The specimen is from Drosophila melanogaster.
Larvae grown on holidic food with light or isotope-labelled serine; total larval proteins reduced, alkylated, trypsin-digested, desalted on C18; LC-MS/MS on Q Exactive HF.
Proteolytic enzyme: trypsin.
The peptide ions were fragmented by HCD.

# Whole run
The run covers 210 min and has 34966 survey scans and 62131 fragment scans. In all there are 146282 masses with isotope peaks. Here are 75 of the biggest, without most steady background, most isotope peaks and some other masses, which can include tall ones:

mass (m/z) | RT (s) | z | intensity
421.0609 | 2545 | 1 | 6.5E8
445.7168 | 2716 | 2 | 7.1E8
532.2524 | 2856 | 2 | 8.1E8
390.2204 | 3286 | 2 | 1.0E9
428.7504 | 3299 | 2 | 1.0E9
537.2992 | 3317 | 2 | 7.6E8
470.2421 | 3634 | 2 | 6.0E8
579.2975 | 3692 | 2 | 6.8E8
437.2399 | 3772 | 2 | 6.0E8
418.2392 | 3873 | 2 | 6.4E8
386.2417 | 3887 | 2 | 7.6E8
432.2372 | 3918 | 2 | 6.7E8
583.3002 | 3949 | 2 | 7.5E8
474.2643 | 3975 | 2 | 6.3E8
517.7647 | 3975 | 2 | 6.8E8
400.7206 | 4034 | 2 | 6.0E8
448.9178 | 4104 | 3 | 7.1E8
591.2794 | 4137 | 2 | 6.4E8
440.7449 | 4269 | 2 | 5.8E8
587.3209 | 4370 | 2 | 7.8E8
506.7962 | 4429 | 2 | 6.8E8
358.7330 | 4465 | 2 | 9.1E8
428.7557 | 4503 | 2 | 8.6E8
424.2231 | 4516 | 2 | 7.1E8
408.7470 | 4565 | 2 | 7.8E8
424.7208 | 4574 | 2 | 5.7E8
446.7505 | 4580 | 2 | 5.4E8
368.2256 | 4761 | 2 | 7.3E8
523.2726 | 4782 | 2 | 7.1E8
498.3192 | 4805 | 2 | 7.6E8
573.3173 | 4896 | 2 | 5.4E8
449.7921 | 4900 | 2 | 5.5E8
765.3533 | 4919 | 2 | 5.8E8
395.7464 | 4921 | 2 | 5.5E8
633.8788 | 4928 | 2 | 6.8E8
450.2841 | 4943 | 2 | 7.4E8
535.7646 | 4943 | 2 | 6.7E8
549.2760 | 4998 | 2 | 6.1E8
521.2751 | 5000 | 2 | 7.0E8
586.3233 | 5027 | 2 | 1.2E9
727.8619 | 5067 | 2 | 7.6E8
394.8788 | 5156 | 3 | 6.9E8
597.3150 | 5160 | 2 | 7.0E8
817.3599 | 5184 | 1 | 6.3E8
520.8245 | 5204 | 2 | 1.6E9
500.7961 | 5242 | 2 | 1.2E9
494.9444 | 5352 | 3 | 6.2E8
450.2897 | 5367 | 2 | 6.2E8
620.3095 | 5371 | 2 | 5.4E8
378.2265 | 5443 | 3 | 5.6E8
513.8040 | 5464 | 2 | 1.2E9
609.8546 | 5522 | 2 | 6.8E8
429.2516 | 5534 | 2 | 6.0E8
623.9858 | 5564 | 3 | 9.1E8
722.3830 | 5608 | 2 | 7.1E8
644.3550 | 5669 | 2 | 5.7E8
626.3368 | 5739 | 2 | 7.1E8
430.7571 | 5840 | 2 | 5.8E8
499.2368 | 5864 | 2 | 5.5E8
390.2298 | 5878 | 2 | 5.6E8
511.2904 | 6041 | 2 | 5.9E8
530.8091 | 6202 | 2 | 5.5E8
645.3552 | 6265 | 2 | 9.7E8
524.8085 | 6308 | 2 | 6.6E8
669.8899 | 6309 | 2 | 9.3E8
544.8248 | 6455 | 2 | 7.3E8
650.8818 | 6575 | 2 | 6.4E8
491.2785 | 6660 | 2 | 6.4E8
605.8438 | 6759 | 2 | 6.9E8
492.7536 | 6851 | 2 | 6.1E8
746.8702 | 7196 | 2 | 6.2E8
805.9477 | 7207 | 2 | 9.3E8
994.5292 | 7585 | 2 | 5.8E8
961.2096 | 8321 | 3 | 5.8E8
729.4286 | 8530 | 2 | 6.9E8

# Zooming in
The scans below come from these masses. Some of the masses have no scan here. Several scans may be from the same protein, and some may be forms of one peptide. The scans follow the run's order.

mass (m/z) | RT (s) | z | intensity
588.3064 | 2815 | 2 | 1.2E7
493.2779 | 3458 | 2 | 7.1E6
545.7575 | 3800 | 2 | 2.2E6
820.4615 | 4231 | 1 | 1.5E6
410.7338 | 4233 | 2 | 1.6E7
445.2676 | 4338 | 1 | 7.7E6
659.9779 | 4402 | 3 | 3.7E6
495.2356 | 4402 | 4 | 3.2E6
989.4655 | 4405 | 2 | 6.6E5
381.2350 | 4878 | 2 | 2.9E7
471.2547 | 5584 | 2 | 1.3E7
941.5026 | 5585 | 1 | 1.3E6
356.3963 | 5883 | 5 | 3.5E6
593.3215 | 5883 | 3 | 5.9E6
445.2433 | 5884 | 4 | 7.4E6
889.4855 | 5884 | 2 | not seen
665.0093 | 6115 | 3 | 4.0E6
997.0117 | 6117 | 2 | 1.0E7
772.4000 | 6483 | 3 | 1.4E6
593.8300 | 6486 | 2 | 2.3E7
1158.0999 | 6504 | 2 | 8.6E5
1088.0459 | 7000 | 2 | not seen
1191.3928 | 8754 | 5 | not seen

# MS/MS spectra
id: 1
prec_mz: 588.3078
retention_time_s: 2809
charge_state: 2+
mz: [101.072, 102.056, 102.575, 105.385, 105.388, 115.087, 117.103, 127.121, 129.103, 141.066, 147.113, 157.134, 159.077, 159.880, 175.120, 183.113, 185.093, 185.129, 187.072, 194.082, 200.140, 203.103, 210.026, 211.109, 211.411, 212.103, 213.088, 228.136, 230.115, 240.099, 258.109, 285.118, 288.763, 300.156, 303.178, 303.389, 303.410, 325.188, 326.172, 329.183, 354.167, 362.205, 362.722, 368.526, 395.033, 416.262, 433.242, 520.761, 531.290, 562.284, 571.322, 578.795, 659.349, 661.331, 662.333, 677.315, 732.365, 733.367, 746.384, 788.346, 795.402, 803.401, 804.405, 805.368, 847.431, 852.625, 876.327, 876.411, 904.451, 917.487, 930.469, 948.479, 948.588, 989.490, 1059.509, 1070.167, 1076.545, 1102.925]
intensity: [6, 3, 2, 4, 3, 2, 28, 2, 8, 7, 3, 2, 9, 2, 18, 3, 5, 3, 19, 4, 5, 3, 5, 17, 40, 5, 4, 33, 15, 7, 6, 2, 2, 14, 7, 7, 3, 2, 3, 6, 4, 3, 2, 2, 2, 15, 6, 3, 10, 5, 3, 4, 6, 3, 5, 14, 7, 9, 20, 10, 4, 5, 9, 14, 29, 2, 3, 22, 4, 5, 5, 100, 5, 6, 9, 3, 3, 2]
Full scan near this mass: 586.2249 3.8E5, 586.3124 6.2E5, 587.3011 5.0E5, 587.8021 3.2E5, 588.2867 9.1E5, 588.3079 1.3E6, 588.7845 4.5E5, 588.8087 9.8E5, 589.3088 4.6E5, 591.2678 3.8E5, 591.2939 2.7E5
Peptide: VQTTSQDLQR
Chance of being right: 99%
Lower-ranked matches: -
From: LD27581p (Syx13, Q9VU45)
Annotation: 175.12: y1; 303.18: y2; 416.26: y3; 531.29: y4; 659.35: y5; 746.38: y6; 847.43: y7; 948.48: y8; 1076.55: y9; 228.14: b2; 329.18: b3; 930.47: y8-H2O; 1059.51: y9-NH3; 211.11: b2-NH3; 200.14: a2; 185.09: internal TT-H2O; 203.10: internal TT; 212.10: internal QT-H2O; 230.12: internal QT; 101.07: Q immonium
Probably mixed in: GELAQDEANTK/2 at m/z 588.28, with 147.11: y1; 187.07: b2; 300.16: b3; 362.21: y3; 433.24: y4; 562.28: y5; 677.32: y6; 805.37: y7; 876.41: y8; 989.49: y9

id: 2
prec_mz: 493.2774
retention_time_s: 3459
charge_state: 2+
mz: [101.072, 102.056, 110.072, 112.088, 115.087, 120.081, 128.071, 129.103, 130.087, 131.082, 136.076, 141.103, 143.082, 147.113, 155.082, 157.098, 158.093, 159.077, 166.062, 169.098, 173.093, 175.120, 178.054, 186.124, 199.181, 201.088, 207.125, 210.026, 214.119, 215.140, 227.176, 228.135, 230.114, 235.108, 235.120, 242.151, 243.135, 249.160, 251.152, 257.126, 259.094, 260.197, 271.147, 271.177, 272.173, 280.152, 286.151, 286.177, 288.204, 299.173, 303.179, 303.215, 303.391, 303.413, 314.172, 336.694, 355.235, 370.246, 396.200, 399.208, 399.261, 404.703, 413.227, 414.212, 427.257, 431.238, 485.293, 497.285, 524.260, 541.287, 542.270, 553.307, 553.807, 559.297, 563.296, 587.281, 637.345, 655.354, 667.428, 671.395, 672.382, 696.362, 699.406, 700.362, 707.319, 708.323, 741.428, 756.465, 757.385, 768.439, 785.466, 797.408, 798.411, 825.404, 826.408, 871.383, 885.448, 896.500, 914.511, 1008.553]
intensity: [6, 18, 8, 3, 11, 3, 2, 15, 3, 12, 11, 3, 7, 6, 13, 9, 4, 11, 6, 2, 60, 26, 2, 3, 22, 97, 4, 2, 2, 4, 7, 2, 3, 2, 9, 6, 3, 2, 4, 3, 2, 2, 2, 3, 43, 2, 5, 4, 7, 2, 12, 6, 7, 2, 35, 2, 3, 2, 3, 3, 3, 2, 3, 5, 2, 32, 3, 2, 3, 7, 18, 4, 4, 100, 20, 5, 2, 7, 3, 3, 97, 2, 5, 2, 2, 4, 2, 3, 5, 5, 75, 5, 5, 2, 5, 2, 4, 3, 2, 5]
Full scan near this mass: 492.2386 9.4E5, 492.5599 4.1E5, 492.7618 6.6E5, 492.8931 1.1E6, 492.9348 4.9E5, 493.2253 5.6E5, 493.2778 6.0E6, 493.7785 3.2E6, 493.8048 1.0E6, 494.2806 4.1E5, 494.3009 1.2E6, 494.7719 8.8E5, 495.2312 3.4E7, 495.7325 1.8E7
Peptide: AELLQQQR
Chance of being right: 99%
Lower-ranked matches: -
From: LD27581p (Syx13, Q9VU45)
Annotation: 175.12: y1; 303.18: y2; 431.24: y3; 559.30: y4; 280.15: y4++; 672.38: y5; 336.69: y5++; 785.47: y6; 914.51: y7; 201.09: b2; 314.17: b3; 427.26: b4; 158.09: y1-NH3; 286.15: y2-NH3; 413.23: y3-H2O; 414.21: y3-NH3; 541.29: y4-H2O; 542.27: y4-NH3; 655.35: y5-NH3; 768.44: y6-NH3; 896.50: y7-H2O; 173.09: a2; 286.18: a3; 399.26: a4; 199.18: internal LL-CO; 215.14: internal EL-CO; 227.18: internal LL; 242.15: internal LQ; 243.14: internal EL; 257.13: internal QQ; 355.24: internal LLQ; 101.07: Q immonium; 102.06: E immonium; 112.09: R-NH3 immonium

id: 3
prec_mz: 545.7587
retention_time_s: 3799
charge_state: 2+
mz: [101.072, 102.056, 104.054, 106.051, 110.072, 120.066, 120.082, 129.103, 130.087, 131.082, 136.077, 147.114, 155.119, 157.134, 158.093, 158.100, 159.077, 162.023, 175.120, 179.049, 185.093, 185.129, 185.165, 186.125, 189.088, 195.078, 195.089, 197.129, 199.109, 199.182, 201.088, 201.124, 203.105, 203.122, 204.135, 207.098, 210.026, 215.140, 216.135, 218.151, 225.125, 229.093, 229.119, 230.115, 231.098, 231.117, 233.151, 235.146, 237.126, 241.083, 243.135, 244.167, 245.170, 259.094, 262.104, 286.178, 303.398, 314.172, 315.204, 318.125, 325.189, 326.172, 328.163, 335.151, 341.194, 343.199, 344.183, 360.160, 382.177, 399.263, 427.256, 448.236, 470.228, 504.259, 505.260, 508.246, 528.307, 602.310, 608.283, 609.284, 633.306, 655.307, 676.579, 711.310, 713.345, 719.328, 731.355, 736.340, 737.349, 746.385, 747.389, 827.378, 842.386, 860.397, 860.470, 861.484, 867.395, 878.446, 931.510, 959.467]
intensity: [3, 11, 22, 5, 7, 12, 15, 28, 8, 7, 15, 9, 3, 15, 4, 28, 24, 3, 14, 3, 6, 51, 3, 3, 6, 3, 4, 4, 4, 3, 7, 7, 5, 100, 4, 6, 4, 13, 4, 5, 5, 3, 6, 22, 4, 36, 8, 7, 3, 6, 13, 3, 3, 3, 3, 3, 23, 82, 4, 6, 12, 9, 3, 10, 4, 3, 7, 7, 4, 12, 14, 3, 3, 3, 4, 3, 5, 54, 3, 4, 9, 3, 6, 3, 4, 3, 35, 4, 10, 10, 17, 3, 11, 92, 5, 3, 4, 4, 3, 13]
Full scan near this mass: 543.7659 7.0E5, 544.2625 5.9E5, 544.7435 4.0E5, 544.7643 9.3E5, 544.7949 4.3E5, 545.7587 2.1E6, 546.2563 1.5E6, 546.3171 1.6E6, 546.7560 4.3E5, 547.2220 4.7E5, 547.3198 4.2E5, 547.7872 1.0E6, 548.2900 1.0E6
Peptide: MVEEGPIC[Carbamidomethyl]R
Chance of being right: 99%
Lower-ranked matches: -
From: Phenylalanine--tRNA ligase alpha subunit (alpha-PheRS, Q9W3J5)
Annotation: 175.12: y1; 335.15: y2; 448.24: y3; 602.31: y5; 731.36: y6; 860.40: y7; 959.47: y8; 231.12: b2; 360.16: b3; 158.09: y1-NH3; 318.13: y2-NH3; 713.35: y6-H2O; 842.39: y7-H2O; 203.12: a2; 102.06: E immonium; 104.05: M immonium

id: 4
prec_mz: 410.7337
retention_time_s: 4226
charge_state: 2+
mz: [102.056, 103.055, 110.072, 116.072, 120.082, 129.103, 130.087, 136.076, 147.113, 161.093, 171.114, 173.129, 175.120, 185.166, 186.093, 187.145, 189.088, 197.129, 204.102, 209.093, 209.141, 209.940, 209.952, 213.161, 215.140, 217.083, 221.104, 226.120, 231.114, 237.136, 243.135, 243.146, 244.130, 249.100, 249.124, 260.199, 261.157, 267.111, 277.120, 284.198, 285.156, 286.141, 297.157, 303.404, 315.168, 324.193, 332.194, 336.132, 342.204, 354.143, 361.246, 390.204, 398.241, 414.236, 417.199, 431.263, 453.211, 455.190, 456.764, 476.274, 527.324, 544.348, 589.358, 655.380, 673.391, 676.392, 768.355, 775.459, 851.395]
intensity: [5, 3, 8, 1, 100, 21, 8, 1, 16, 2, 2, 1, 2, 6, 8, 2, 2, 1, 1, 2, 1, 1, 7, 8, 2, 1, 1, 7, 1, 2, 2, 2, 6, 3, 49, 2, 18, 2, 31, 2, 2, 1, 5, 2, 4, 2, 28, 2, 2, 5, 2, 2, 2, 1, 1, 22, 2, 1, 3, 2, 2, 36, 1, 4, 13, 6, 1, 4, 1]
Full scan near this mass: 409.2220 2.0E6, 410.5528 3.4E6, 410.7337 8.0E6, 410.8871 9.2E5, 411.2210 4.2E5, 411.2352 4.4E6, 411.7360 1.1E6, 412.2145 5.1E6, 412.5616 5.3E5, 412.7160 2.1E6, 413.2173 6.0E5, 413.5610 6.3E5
Peptide: FEIVANK
Chance of being right: 99%
Lower-ranked matches: -
From: RH49330p (Sccpdh2, Q9VG81)
Annotation: 147.11: y1; 261.16: y2; 332.19: y3; 431.26: y4; 544.35: y5; 673.39: y6; 277.12: b2; 390.20: b3; 129.10: y1-H2O; 130.09: y1-NH3; 243.15: y2-H2O; 244.13: y2-NH3; 315.17: y3-NH3; 414.24: y4-NH3; 527.32: y5-NH3; 655.38: y6-H2O; 249.12: a2; 171.11: internal VA; 185.17: internal IV-CO; 213.16: internal IV; 215.14: internal EI-CO; 243.14: internal EI; 284.20: internal IVA; 285.16: internal VAN; 324.19: internal EIV-H2O; 342.20: internal EIV; 398.24: internal IVAN; 102.06: E immonium; 120.08: F immonium

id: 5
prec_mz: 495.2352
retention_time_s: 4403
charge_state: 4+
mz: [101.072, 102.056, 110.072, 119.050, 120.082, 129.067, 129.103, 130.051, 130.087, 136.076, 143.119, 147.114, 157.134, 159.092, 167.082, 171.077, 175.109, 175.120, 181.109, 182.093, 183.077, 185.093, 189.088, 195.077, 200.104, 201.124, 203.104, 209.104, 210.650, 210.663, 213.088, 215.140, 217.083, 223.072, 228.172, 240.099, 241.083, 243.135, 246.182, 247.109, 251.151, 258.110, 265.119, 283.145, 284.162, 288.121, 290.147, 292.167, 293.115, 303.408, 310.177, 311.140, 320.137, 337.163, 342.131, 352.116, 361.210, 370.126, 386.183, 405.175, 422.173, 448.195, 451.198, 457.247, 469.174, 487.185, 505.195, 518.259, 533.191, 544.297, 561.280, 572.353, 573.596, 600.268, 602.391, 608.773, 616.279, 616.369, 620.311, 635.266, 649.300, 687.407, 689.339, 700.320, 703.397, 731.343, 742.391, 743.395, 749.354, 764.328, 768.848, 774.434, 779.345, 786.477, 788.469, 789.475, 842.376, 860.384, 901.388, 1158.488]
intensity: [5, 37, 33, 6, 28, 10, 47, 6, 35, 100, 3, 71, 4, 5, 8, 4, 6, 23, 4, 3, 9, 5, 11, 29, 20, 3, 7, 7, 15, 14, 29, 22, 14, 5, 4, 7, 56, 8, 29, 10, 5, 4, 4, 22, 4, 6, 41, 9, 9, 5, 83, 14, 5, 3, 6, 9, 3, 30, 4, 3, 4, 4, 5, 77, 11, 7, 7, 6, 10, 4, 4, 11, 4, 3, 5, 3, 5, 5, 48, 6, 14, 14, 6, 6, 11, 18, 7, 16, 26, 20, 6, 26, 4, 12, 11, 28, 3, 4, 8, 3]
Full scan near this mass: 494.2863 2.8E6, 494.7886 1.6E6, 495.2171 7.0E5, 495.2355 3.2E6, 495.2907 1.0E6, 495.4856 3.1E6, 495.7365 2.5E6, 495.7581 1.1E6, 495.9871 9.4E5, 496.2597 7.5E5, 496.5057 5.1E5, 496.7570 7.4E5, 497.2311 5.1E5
Peptide: LEQAHLQQEHDMLDDR
Chance of being right: 90%
Lower-ranked matches: -
From: LD27581p (Syx13, Q9VU45)
Annotation: 175.12: y1; 290.15: y2; 405.18: y3; 518.26: y4; 649.30: y5; 764.33: y6; 901.39: y7; 451.20: y7++; 1158.49: y9; 700.32: y11++; 768.85: y12++; 243.14: b2; 635.27: y10-NH3++; 561.28: b5-H2O; 215.14: a2; 101.07: Q immonium; 102.06: E immonium; 110.07: H immonium
Probably mixed in: AQWLKDVK/2 at m/z 494.29, with 147.11: y1; 200.10: b2; 246.18: y2; 361.21: y3; 386.18: b3; 602.39: y5; 742.39: b6; 788.47: y6

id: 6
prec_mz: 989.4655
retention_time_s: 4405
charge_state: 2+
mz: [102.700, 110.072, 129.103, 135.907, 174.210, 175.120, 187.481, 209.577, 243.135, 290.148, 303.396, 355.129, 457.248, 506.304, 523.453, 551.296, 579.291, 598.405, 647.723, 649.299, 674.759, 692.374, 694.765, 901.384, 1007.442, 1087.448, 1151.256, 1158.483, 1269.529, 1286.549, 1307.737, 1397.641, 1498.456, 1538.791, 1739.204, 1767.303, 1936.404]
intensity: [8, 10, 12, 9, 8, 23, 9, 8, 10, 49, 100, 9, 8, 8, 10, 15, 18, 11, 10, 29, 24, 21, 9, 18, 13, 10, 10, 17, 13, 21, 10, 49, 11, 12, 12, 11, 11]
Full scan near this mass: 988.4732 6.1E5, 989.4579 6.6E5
The same neutral mass as scan 5, at another charge and at about the same time. Shared peaks include scan 5's b2, y1, y2, y5, y7 and y9.
Peptide: LEQAHLQQEHDMLDDR
Chance of being right: 99%
Lower-ranked matches: -
From: LD27581p (Syx13, Q9VU45)
Annotation: 175.12: y1; 290.15: y2; 649.30: y5; 901.38: y7; 1158.48: y9; 1286.55: y10; 243.14: b2; 579.29: b5; 692.37: b6; 1269.53: y10-NH3; 551.30: a5; 110.07: H immonium

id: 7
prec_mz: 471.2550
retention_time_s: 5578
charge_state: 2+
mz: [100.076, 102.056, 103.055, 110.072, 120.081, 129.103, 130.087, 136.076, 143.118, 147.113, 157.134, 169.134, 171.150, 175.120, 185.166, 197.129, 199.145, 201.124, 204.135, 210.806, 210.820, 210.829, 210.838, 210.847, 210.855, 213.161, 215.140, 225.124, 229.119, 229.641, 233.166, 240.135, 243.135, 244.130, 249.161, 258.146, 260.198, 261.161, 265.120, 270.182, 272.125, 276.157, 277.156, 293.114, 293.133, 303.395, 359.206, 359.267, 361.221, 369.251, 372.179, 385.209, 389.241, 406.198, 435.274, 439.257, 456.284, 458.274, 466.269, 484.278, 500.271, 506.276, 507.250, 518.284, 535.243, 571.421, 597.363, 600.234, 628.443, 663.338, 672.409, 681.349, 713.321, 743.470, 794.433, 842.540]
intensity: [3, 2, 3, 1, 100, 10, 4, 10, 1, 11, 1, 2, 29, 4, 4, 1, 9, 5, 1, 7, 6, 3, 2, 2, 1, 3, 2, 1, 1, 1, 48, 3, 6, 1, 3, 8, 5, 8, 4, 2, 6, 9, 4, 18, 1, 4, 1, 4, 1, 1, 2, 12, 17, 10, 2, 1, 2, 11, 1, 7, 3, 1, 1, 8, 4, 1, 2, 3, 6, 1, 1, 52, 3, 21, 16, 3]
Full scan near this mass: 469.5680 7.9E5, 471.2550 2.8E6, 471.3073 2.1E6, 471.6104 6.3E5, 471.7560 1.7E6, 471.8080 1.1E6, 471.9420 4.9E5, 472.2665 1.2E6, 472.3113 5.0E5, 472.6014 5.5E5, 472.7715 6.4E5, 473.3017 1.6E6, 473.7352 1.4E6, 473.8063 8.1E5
Peptide: FLYELEK
Chance of being right: 99%
Lower-ranked matches: -
From: RH49330p (Sccpdh2, Q9VG81)
Annotation: 147.11: y1; 276.16: y2; 389.24: y3; 518.28: y4; 681.35: y5; 794.43: y6; 261.16: b2; 129.10: y1-H2O; 130.09: y1-NH3; 258.15: y2-H2O; 500.27: y4-H2O; 663.34: y5-H2O; 233.17: a2; 215.14: internal EL-CO; 225.12: internal EL-H2O; 243.14: internal EL; 249.16: internal LY-CO; 265.12: internal YE-CO; 277.16: internal LY; 293.11: internal YE; 372.18: internal ELE; 406.20: internal LYE; 535.24: internal YELE; 102.06: E immonium; 120.08: F immonium; 136.08: Y immonium

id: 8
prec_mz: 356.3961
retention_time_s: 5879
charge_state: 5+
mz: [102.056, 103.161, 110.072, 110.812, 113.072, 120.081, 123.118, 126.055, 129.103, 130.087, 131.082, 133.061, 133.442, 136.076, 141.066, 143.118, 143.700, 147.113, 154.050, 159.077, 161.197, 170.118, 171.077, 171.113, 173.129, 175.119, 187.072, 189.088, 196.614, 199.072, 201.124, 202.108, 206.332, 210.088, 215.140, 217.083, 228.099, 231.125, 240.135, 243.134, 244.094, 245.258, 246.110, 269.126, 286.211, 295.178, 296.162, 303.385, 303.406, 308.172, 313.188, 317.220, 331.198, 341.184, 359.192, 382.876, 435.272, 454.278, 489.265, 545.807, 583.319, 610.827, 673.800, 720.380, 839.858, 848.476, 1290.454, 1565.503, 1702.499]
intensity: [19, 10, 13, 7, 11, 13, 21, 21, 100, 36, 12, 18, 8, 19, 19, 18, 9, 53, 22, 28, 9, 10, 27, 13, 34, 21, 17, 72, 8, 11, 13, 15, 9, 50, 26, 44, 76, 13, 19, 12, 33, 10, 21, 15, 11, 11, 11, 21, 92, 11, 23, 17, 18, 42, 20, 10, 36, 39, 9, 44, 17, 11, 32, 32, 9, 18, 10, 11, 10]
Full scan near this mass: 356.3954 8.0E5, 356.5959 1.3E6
Peptide: GTSLISELEKHEHGIK
Chance of being right: 99%
Lower-ranked matches: -
From: RH49330p (Sccpdh2, Q9VG81)
Annotation: 147.11: y1; 317.22: y3; 454.28: y4; 583.32: y5; 720.38: y6; 848.48: y7; 489.27: y8++; 545.81: y9++; 159.08: b2; 246.11: b3; 359.19: b4; 129.10: y1-H2O; 130.09: y1-NH3; 141.07: b2-H2O; 228.10: b3-H2O; 341.18: b4-H2O; 131.08: a2; 331.20: a4; 308.17: internal HGI; 102.06: E immonium; 110.07: H immonium

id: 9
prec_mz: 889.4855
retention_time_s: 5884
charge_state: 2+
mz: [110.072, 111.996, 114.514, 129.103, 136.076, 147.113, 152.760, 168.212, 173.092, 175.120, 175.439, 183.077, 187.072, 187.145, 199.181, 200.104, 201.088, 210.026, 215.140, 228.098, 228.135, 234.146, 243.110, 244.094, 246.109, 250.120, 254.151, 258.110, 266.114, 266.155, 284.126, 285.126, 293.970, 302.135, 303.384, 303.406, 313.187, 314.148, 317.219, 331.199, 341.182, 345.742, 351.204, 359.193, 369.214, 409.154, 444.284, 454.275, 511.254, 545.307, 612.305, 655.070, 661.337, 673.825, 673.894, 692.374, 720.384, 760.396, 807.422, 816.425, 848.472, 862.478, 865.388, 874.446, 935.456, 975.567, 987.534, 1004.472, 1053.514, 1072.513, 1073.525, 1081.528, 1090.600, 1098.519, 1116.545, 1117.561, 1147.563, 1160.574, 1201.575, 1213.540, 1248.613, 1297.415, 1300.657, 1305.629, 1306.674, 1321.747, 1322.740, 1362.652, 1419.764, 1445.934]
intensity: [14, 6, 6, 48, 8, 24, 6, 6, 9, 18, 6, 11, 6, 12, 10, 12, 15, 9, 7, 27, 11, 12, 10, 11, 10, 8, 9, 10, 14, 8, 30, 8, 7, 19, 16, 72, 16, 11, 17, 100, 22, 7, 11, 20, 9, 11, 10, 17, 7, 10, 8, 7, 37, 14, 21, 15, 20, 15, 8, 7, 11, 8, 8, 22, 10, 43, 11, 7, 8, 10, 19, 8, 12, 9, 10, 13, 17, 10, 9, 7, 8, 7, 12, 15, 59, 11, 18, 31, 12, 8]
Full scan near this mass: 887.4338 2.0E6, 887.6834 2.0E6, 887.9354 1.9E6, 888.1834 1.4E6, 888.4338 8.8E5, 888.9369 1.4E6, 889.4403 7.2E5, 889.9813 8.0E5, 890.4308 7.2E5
Same neutral mass as scan 8, in a different charge state and at about the same time. Shared peaks include that scan's b3, b4, y1, y3, y4, y6 and y7.
Peptide: GTSLISELEKHEHGIK
Chance of being right: 90%
Lower-ranked matches: -
From: RH49330p (Sccpdh2, Q9VG81)
Annotation: 147.11: y1; 317.22: y3; 454.28: y4; 720.38: y6; 848.47: y7; 1090.60: y9; 1306.67: y11; 1419.76: y12; 246.11: b3; 359.19: b4; 816.43: b15++; 129.10: y1-H2O; 228.10: b3-H2O; 341.18: b4-H2O; 807.42: b15-H2O++; 110.07: H immonium
Probably mixed in: EATLGGTC[Carbamidomethyl]LNVGC[Carbamidomethyl]IPSK/2 at m/z 888.94, with 201.09: b2; 234.15: y2; 302.14: b3; 331.20: y3; 444.28: y4; 661.34: y6; 874.45: y8; 987.53: y9; 1116.55: b11; 1147.56: y10; 1248.61: y11; 1305.63: y12; 1362.65: y13

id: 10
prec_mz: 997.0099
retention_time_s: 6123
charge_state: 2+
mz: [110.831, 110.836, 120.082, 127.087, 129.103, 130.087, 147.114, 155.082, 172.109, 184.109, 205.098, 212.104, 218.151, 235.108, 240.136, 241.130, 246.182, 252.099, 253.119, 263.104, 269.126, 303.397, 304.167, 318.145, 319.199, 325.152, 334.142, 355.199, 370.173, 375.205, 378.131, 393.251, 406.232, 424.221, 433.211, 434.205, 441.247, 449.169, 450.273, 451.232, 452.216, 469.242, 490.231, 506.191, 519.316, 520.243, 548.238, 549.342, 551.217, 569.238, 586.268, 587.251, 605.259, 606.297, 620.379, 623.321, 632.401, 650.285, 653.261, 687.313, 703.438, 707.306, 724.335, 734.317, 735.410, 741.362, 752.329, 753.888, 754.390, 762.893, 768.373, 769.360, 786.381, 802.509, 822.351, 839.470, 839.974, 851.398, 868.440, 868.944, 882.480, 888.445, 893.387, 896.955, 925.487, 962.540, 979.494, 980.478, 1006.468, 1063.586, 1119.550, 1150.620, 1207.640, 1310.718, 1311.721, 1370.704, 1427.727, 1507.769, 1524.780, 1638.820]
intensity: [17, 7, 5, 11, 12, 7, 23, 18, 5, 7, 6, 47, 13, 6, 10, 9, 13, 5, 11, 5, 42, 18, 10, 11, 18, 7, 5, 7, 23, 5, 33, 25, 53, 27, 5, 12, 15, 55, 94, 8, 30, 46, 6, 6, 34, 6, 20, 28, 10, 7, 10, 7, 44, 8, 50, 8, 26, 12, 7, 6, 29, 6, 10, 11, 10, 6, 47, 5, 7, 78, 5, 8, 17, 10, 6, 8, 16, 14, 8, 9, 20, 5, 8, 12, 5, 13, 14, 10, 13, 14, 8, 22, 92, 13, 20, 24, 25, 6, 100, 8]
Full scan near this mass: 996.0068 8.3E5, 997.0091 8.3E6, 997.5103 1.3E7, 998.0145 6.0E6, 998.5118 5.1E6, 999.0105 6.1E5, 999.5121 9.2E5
Peptide: VTGPNPGYGSTC[Carbamidomethyl]VALLSTAK
Chance of being right: 99%
Lower-ranked matches: -
From: RH49330p (Sccpdh2, Q9VG81)
Annotation: 147.11: y1; 218.15: y2; 319.20: y3; 406.23: y4; 519.32: y5; 632.40: y6; 703.44: y7; 802.51: y8; 962.54: y9; 1063.59: y10; 1150.62: y11; 1207.64: y12; 1370.70: y13; 1427.73: y14; 1524.78: y15; 762.89: y15++; 1638.82: y16; 868.44: y17++; 896.96: y18++; 355.20: b4; 469.24: b5; 623.32: b7; 786.38: b8; 129.10: y1-H2O; 130.09: y1-NH3; 753.89: y15-H2O++; 888.45: y18-NH3++; 240.14: b3-H2O; 451.23: b5-H2O; 452.22: b5-NH3; 606.30: b7-NH3; 768.37: b8-H2O; 769.36: b8-NH3; 441.25: a5; 127.09: internal GP-CO; 155.08: internal GP; 184.11: internal PN-CO; 212.10: internal PN; 269.13: internal GPN; 318.15: internal PGY; 370.17: internal TGPN; 586.27: internal PNPGYG; 754.39: y15-H2O++ isotope; 868.94: y17++ isotope

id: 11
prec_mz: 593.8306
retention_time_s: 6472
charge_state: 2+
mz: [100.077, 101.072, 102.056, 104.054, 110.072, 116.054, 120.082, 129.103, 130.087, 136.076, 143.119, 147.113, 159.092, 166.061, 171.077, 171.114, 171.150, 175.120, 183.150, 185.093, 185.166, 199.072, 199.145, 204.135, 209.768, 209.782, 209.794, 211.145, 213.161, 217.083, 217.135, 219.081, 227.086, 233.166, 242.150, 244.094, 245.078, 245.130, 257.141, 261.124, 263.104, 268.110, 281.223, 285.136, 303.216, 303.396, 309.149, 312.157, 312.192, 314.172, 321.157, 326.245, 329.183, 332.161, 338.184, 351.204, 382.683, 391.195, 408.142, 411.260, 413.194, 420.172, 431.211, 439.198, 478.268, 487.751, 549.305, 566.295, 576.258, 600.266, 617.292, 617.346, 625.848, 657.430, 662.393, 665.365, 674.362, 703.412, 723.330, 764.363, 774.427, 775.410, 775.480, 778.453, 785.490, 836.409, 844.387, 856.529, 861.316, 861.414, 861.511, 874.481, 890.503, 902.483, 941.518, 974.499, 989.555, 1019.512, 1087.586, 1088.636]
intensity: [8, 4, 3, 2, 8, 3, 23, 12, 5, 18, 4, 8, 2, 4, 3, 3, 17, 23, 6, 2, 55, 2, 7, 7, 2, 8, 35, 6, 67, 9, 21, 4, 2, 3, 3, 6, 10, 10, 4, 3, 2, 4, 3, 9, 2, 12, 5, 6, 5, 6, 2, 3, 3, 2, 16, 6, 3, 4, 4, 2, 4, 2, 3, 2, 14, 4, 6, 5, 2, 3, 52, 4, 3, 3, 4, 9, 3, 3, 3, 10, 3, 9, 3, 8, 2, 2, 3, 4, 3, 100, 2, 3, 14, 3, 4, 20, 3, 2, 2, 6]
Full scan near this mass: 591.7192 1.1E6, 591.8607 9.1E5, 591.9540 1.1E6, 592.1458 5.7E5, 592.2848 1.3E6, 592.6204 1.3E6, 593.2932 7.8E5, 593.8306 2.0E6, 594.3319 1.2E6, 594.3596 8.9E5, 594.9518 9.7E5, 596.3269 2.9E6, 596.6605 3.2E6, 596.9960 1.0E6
Peptide: VILPFPETDR
Chance of being right: 99%
Lower-ranked matches: -
From: RH49330p (Sccpdh2, Q9VG81)
Annotation: 175.12: y1; 391.20: y3; 617.29: y5; 309.15: y5++; 764.36: y6; 382.68: y6++; 861.41: y7; 431.21: y7++; 974.50: y8; 487.75: y8++; 1087.59: y9; 213.16: b2; 326.25: b3; 600.27: y5-NH3; 844.39: y7-NH3; 778.45: b7-H2O; 185.17: a2; 183.15: internal LP-CO; 199.07: internal TD-H2O; 211.15: internal LP; 217.08: internal TD; 217.14: internal PF-CO; 245.13: internal PF; 102.06: E immonium; 120.08: F immonium
Probably mixed in: FHQYFIFGK/2 at m/z 593.81, with 147.11: y1; 204.14: y2; 285.14: b2; 351.20: y3; 413.19: b3; 576.26: b4; 723.33: b5; 774.43: y6; 836.41: b6; 902.48: y7

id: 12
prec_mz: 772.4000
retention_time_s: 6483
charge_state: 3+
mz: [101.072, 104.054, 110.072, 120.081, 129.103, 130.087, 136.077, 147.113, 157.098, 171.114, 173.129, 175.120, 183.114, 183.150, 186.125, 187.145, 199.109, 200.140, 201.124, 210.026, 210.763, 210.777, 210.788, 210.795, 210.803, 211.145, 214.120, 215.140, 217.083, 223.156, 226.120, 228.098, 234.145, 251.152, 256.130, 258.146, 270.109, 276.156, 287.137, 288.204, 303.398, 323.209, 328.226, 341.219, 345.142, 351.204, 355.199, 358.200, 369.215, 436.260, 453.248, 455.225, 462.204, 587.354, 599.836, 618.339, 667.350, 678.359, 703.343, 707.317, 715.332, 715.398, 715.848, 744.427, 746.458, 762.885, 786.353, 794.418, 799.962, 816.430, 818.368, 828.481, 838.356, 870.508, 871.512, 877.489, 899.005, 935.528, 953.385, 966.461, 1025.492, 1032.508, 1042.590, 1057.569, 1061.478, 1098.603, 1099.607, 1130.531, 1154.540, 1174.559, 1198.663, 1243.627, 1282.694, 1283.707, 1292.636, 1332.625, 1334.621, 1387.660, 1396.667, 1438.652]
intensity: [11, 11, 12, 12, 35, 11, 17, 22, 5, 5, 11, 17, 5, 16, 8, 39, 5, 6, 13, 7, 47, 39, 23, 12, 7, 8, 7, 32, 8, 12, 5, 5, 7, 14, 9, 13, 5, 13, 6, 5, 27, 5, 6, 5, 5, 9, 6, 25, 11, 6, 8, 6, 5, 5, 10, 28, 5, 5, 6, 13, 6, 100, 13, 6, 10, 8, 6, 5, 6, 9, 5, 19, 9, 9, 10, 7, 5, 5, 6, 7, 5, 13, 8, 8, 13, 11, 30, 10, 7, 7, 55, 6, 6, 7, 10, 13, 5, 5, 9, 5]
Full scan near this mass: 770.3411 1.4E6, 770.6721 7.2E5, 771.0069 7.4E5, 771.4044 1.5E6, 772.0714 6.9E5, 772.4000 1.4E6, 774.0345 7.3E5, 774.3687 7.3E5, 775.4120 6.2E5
Peptide: TILNESDKMPGSGGVLPPGAAFR isolated at M+1
Chance of being right: 85%
Lower-ranked matches: -
From: RH49330p (Sccpdh2, Q9VG81)
Annotation: 175.12: y1; 618.34: y6; 715.40: y7; 358.20: y7++; 828.48: y8; 1282.69: y14; 215.14: b2; 328.23: b3; 1032.51: b9; 1387.66: b14; 187.15: a2; 214.12: internal GGV; 226.12: internal PGA; 341.22: internal ILN; 455.23: internal PGSGGV; 462.20: internal SDKM; 104.05: M immonium; 120.08: F immonium; 1283.71: y14 isotope

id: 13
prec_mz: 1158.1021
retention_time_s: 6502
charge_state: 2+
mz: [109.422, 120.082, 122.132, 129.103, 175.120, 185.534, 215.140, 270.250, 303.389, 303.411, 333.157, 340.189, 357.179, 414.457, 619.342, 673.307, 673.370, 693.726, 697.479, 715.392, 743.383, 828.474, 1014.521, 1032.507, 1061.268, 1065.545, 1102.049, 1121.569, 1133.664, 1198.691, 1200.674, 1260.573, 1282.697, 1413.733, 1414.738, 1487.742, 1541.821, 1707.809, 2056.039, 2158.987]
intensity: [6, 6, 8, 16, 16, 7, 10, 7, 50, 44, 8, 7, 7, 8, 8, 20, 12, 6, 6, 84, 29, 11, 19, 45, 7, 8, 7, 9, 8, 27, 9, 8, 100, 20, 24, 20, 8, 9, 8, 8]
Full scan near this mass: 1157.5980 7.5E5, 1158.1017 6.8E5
Peptide: TILNESDKMPGSGGVLPPGAAFR isolated at M+1
Chance of being right: 90%
Lower-ranked matches: -
From: RH49330p (Sccpdh2, Q9VG81)
Annotation: 175.12: y1; 715.39: y7; 828.47: y8; 1282.70: y14; 1413.73: y15; 1541.82: y16; 215.14: b2; 1032.51: b9; 357.18: internal LNE; 120.08: F immonium; 1414.74: y15 isotope

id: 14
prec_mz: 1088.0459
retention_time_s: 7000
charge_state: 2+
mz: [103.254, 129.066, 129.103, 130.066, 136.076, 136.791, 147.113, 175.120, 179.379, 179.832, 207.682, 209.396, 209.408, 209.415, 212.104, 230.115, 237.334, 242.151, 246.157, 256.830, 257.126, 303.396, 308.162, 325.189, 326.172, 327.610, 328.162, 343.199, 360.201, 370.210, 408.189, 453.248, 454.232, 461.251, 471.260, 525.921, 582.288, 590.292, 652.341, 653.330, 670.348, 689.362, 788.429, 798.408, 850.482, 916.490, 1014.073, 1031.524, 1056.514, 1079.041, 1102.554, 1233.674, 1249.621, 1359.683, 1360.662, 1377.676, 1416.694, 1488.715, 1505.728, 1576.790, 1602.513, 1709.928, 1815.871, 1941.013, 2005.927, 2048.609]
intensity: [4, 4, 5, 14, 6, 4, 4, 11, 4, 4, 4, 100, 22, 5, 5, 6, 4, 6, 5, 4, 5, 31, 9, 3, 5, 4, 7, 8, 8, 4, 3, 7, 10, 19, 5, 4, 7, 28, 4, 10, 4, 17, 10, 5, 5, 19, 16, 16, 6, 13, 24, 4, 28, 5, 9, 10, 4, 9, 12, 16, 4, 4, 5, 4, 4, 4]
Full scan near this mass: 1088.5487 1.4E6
Peptide: QTLQQAQQFADQVVETNAR
Chance of being right: 99%
Lower-ranked matches: -
From: LD27581p (Syx13, Q9VU45)
Annotation: 175.12: y1; 246.16: y2; 360.20: y3; 461.25: y4; 590.29: y5; 689.36: y6; 788.43: y7; 916.49: y8; 1031.52: y9; 1102.55: y10; 1249.62: y11; 1377.68: y12; 1505.73: y13; 1576.79: y14; 230.12: b2; 343.20: b3; 471.26: b4; 670.35: b6; 798.41: b7; 1359.68: y12-H2O; 1360.66: y12-NH3; 1488.72: y13-NH3; 212.10: b2-H2O; 325.19: b3-H2O; 326.17: b3-NH3; 453.25: b4-H2O; 454.23: b4-NH3; 582.29: b5-NH3; 652.34: b6-H2O; 653.33: b6-NH3; 1056.51: b9-NH3; 1079.04: precursor-H2O++; 242.15: internal LQ; 257.13: internal QQ; 328.16: internal QQA; 370.21: internal LQQ

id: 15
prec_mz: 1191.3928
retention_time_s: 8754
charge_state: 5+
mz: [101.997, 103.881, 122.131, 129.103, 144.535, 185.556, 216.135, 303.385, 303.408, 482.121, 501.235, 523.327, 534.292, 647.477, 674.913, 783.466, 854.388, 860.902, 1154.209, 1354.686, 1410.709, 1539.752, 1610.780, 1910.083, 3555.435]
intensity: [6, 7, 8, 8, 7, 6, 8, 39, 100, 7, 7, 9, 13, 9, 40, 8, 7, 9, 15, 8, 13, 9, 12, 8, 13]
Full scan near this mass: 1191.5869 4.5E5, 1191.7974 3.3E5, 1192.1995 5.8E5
Peptide: none found

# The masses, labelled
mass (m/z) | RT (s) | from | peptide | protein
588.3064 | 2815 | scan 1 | VQTTSQDLQR | Syx13
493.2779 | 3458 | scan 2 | AELLQQQR | Syx13
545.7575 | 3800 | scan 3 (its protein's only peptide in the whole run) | MVEEGPIC[Carbamidomethyl]R | alpha-PheRS (rests on one peptide)
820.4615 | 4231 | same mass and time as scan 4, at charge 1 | FEIVANK | Sccpdh2
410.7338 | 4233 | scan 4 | FEIVANK | Sccpdh2
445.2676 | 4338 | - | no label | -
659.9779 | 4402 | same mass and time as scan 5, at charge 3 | LEQAHLQQEHDMLDDR | Syx13
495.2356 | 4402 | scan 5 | LEQAHLQQEHDMLDDR | Syx13
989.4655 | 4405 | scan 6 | LEQAHLQQEHDMLDDR | Syx13
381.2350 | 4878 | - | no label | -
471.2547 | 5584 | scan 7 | FLYELEK | Sccpdh2
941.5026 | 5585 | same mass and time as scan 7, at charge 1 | FLYELEK | Sccpdh2
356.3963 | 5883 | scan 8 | GTSLISELEKHEHGIK | Sccpdh2
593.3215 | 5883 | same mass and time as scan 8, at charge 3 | GTSLISELEKHEHGIK | Sccpdh2
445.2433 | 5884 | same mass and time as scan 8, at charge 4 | GTSLISELEKHEHGIK | Sccpdh2
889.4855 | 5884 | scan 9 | GTSLISELEKHEHGIK | Sccpdh2
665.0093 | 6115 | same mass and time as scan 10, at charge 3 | VTGPNPGYGSTC[Carbamidomethyl]VALLSTAK | Sccpdh2
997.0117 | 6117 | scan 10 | VTGPNPGYGSTC[Carbamidomethyl]VALLSTAK | Sccpdh2
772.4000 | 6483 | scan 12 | TILNESDKMPGSGGVLPPGAAFR isolated at M+1 | Sccpdh2
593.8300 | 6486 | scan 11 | VILPFPETDR | Sccpdh2
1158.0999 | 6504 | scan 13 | TILNESDKMPGSGGVLPPGAAFR isolated at M+1 | Sccpdh2
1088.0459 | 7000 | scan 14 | QTLQQAQQFADQVVETNAR | Syx13
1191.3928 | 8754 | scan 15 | no label | -

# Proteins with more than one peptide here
- Scans 1, 2, 5, 6 and 14: 4 peptides of LD27581p (Syx13, Q9VU45). These scans cover residues 99-108 and 151-193 of its 284 residues.
- Scans 4, 7, 8, 9, 10, 11, 12 and 13: 6 peptides of RH49330p (Sccpdh2, Q9VG81). These scans cover residues 240-249, 258-264 and 366-431 of its 431 residues.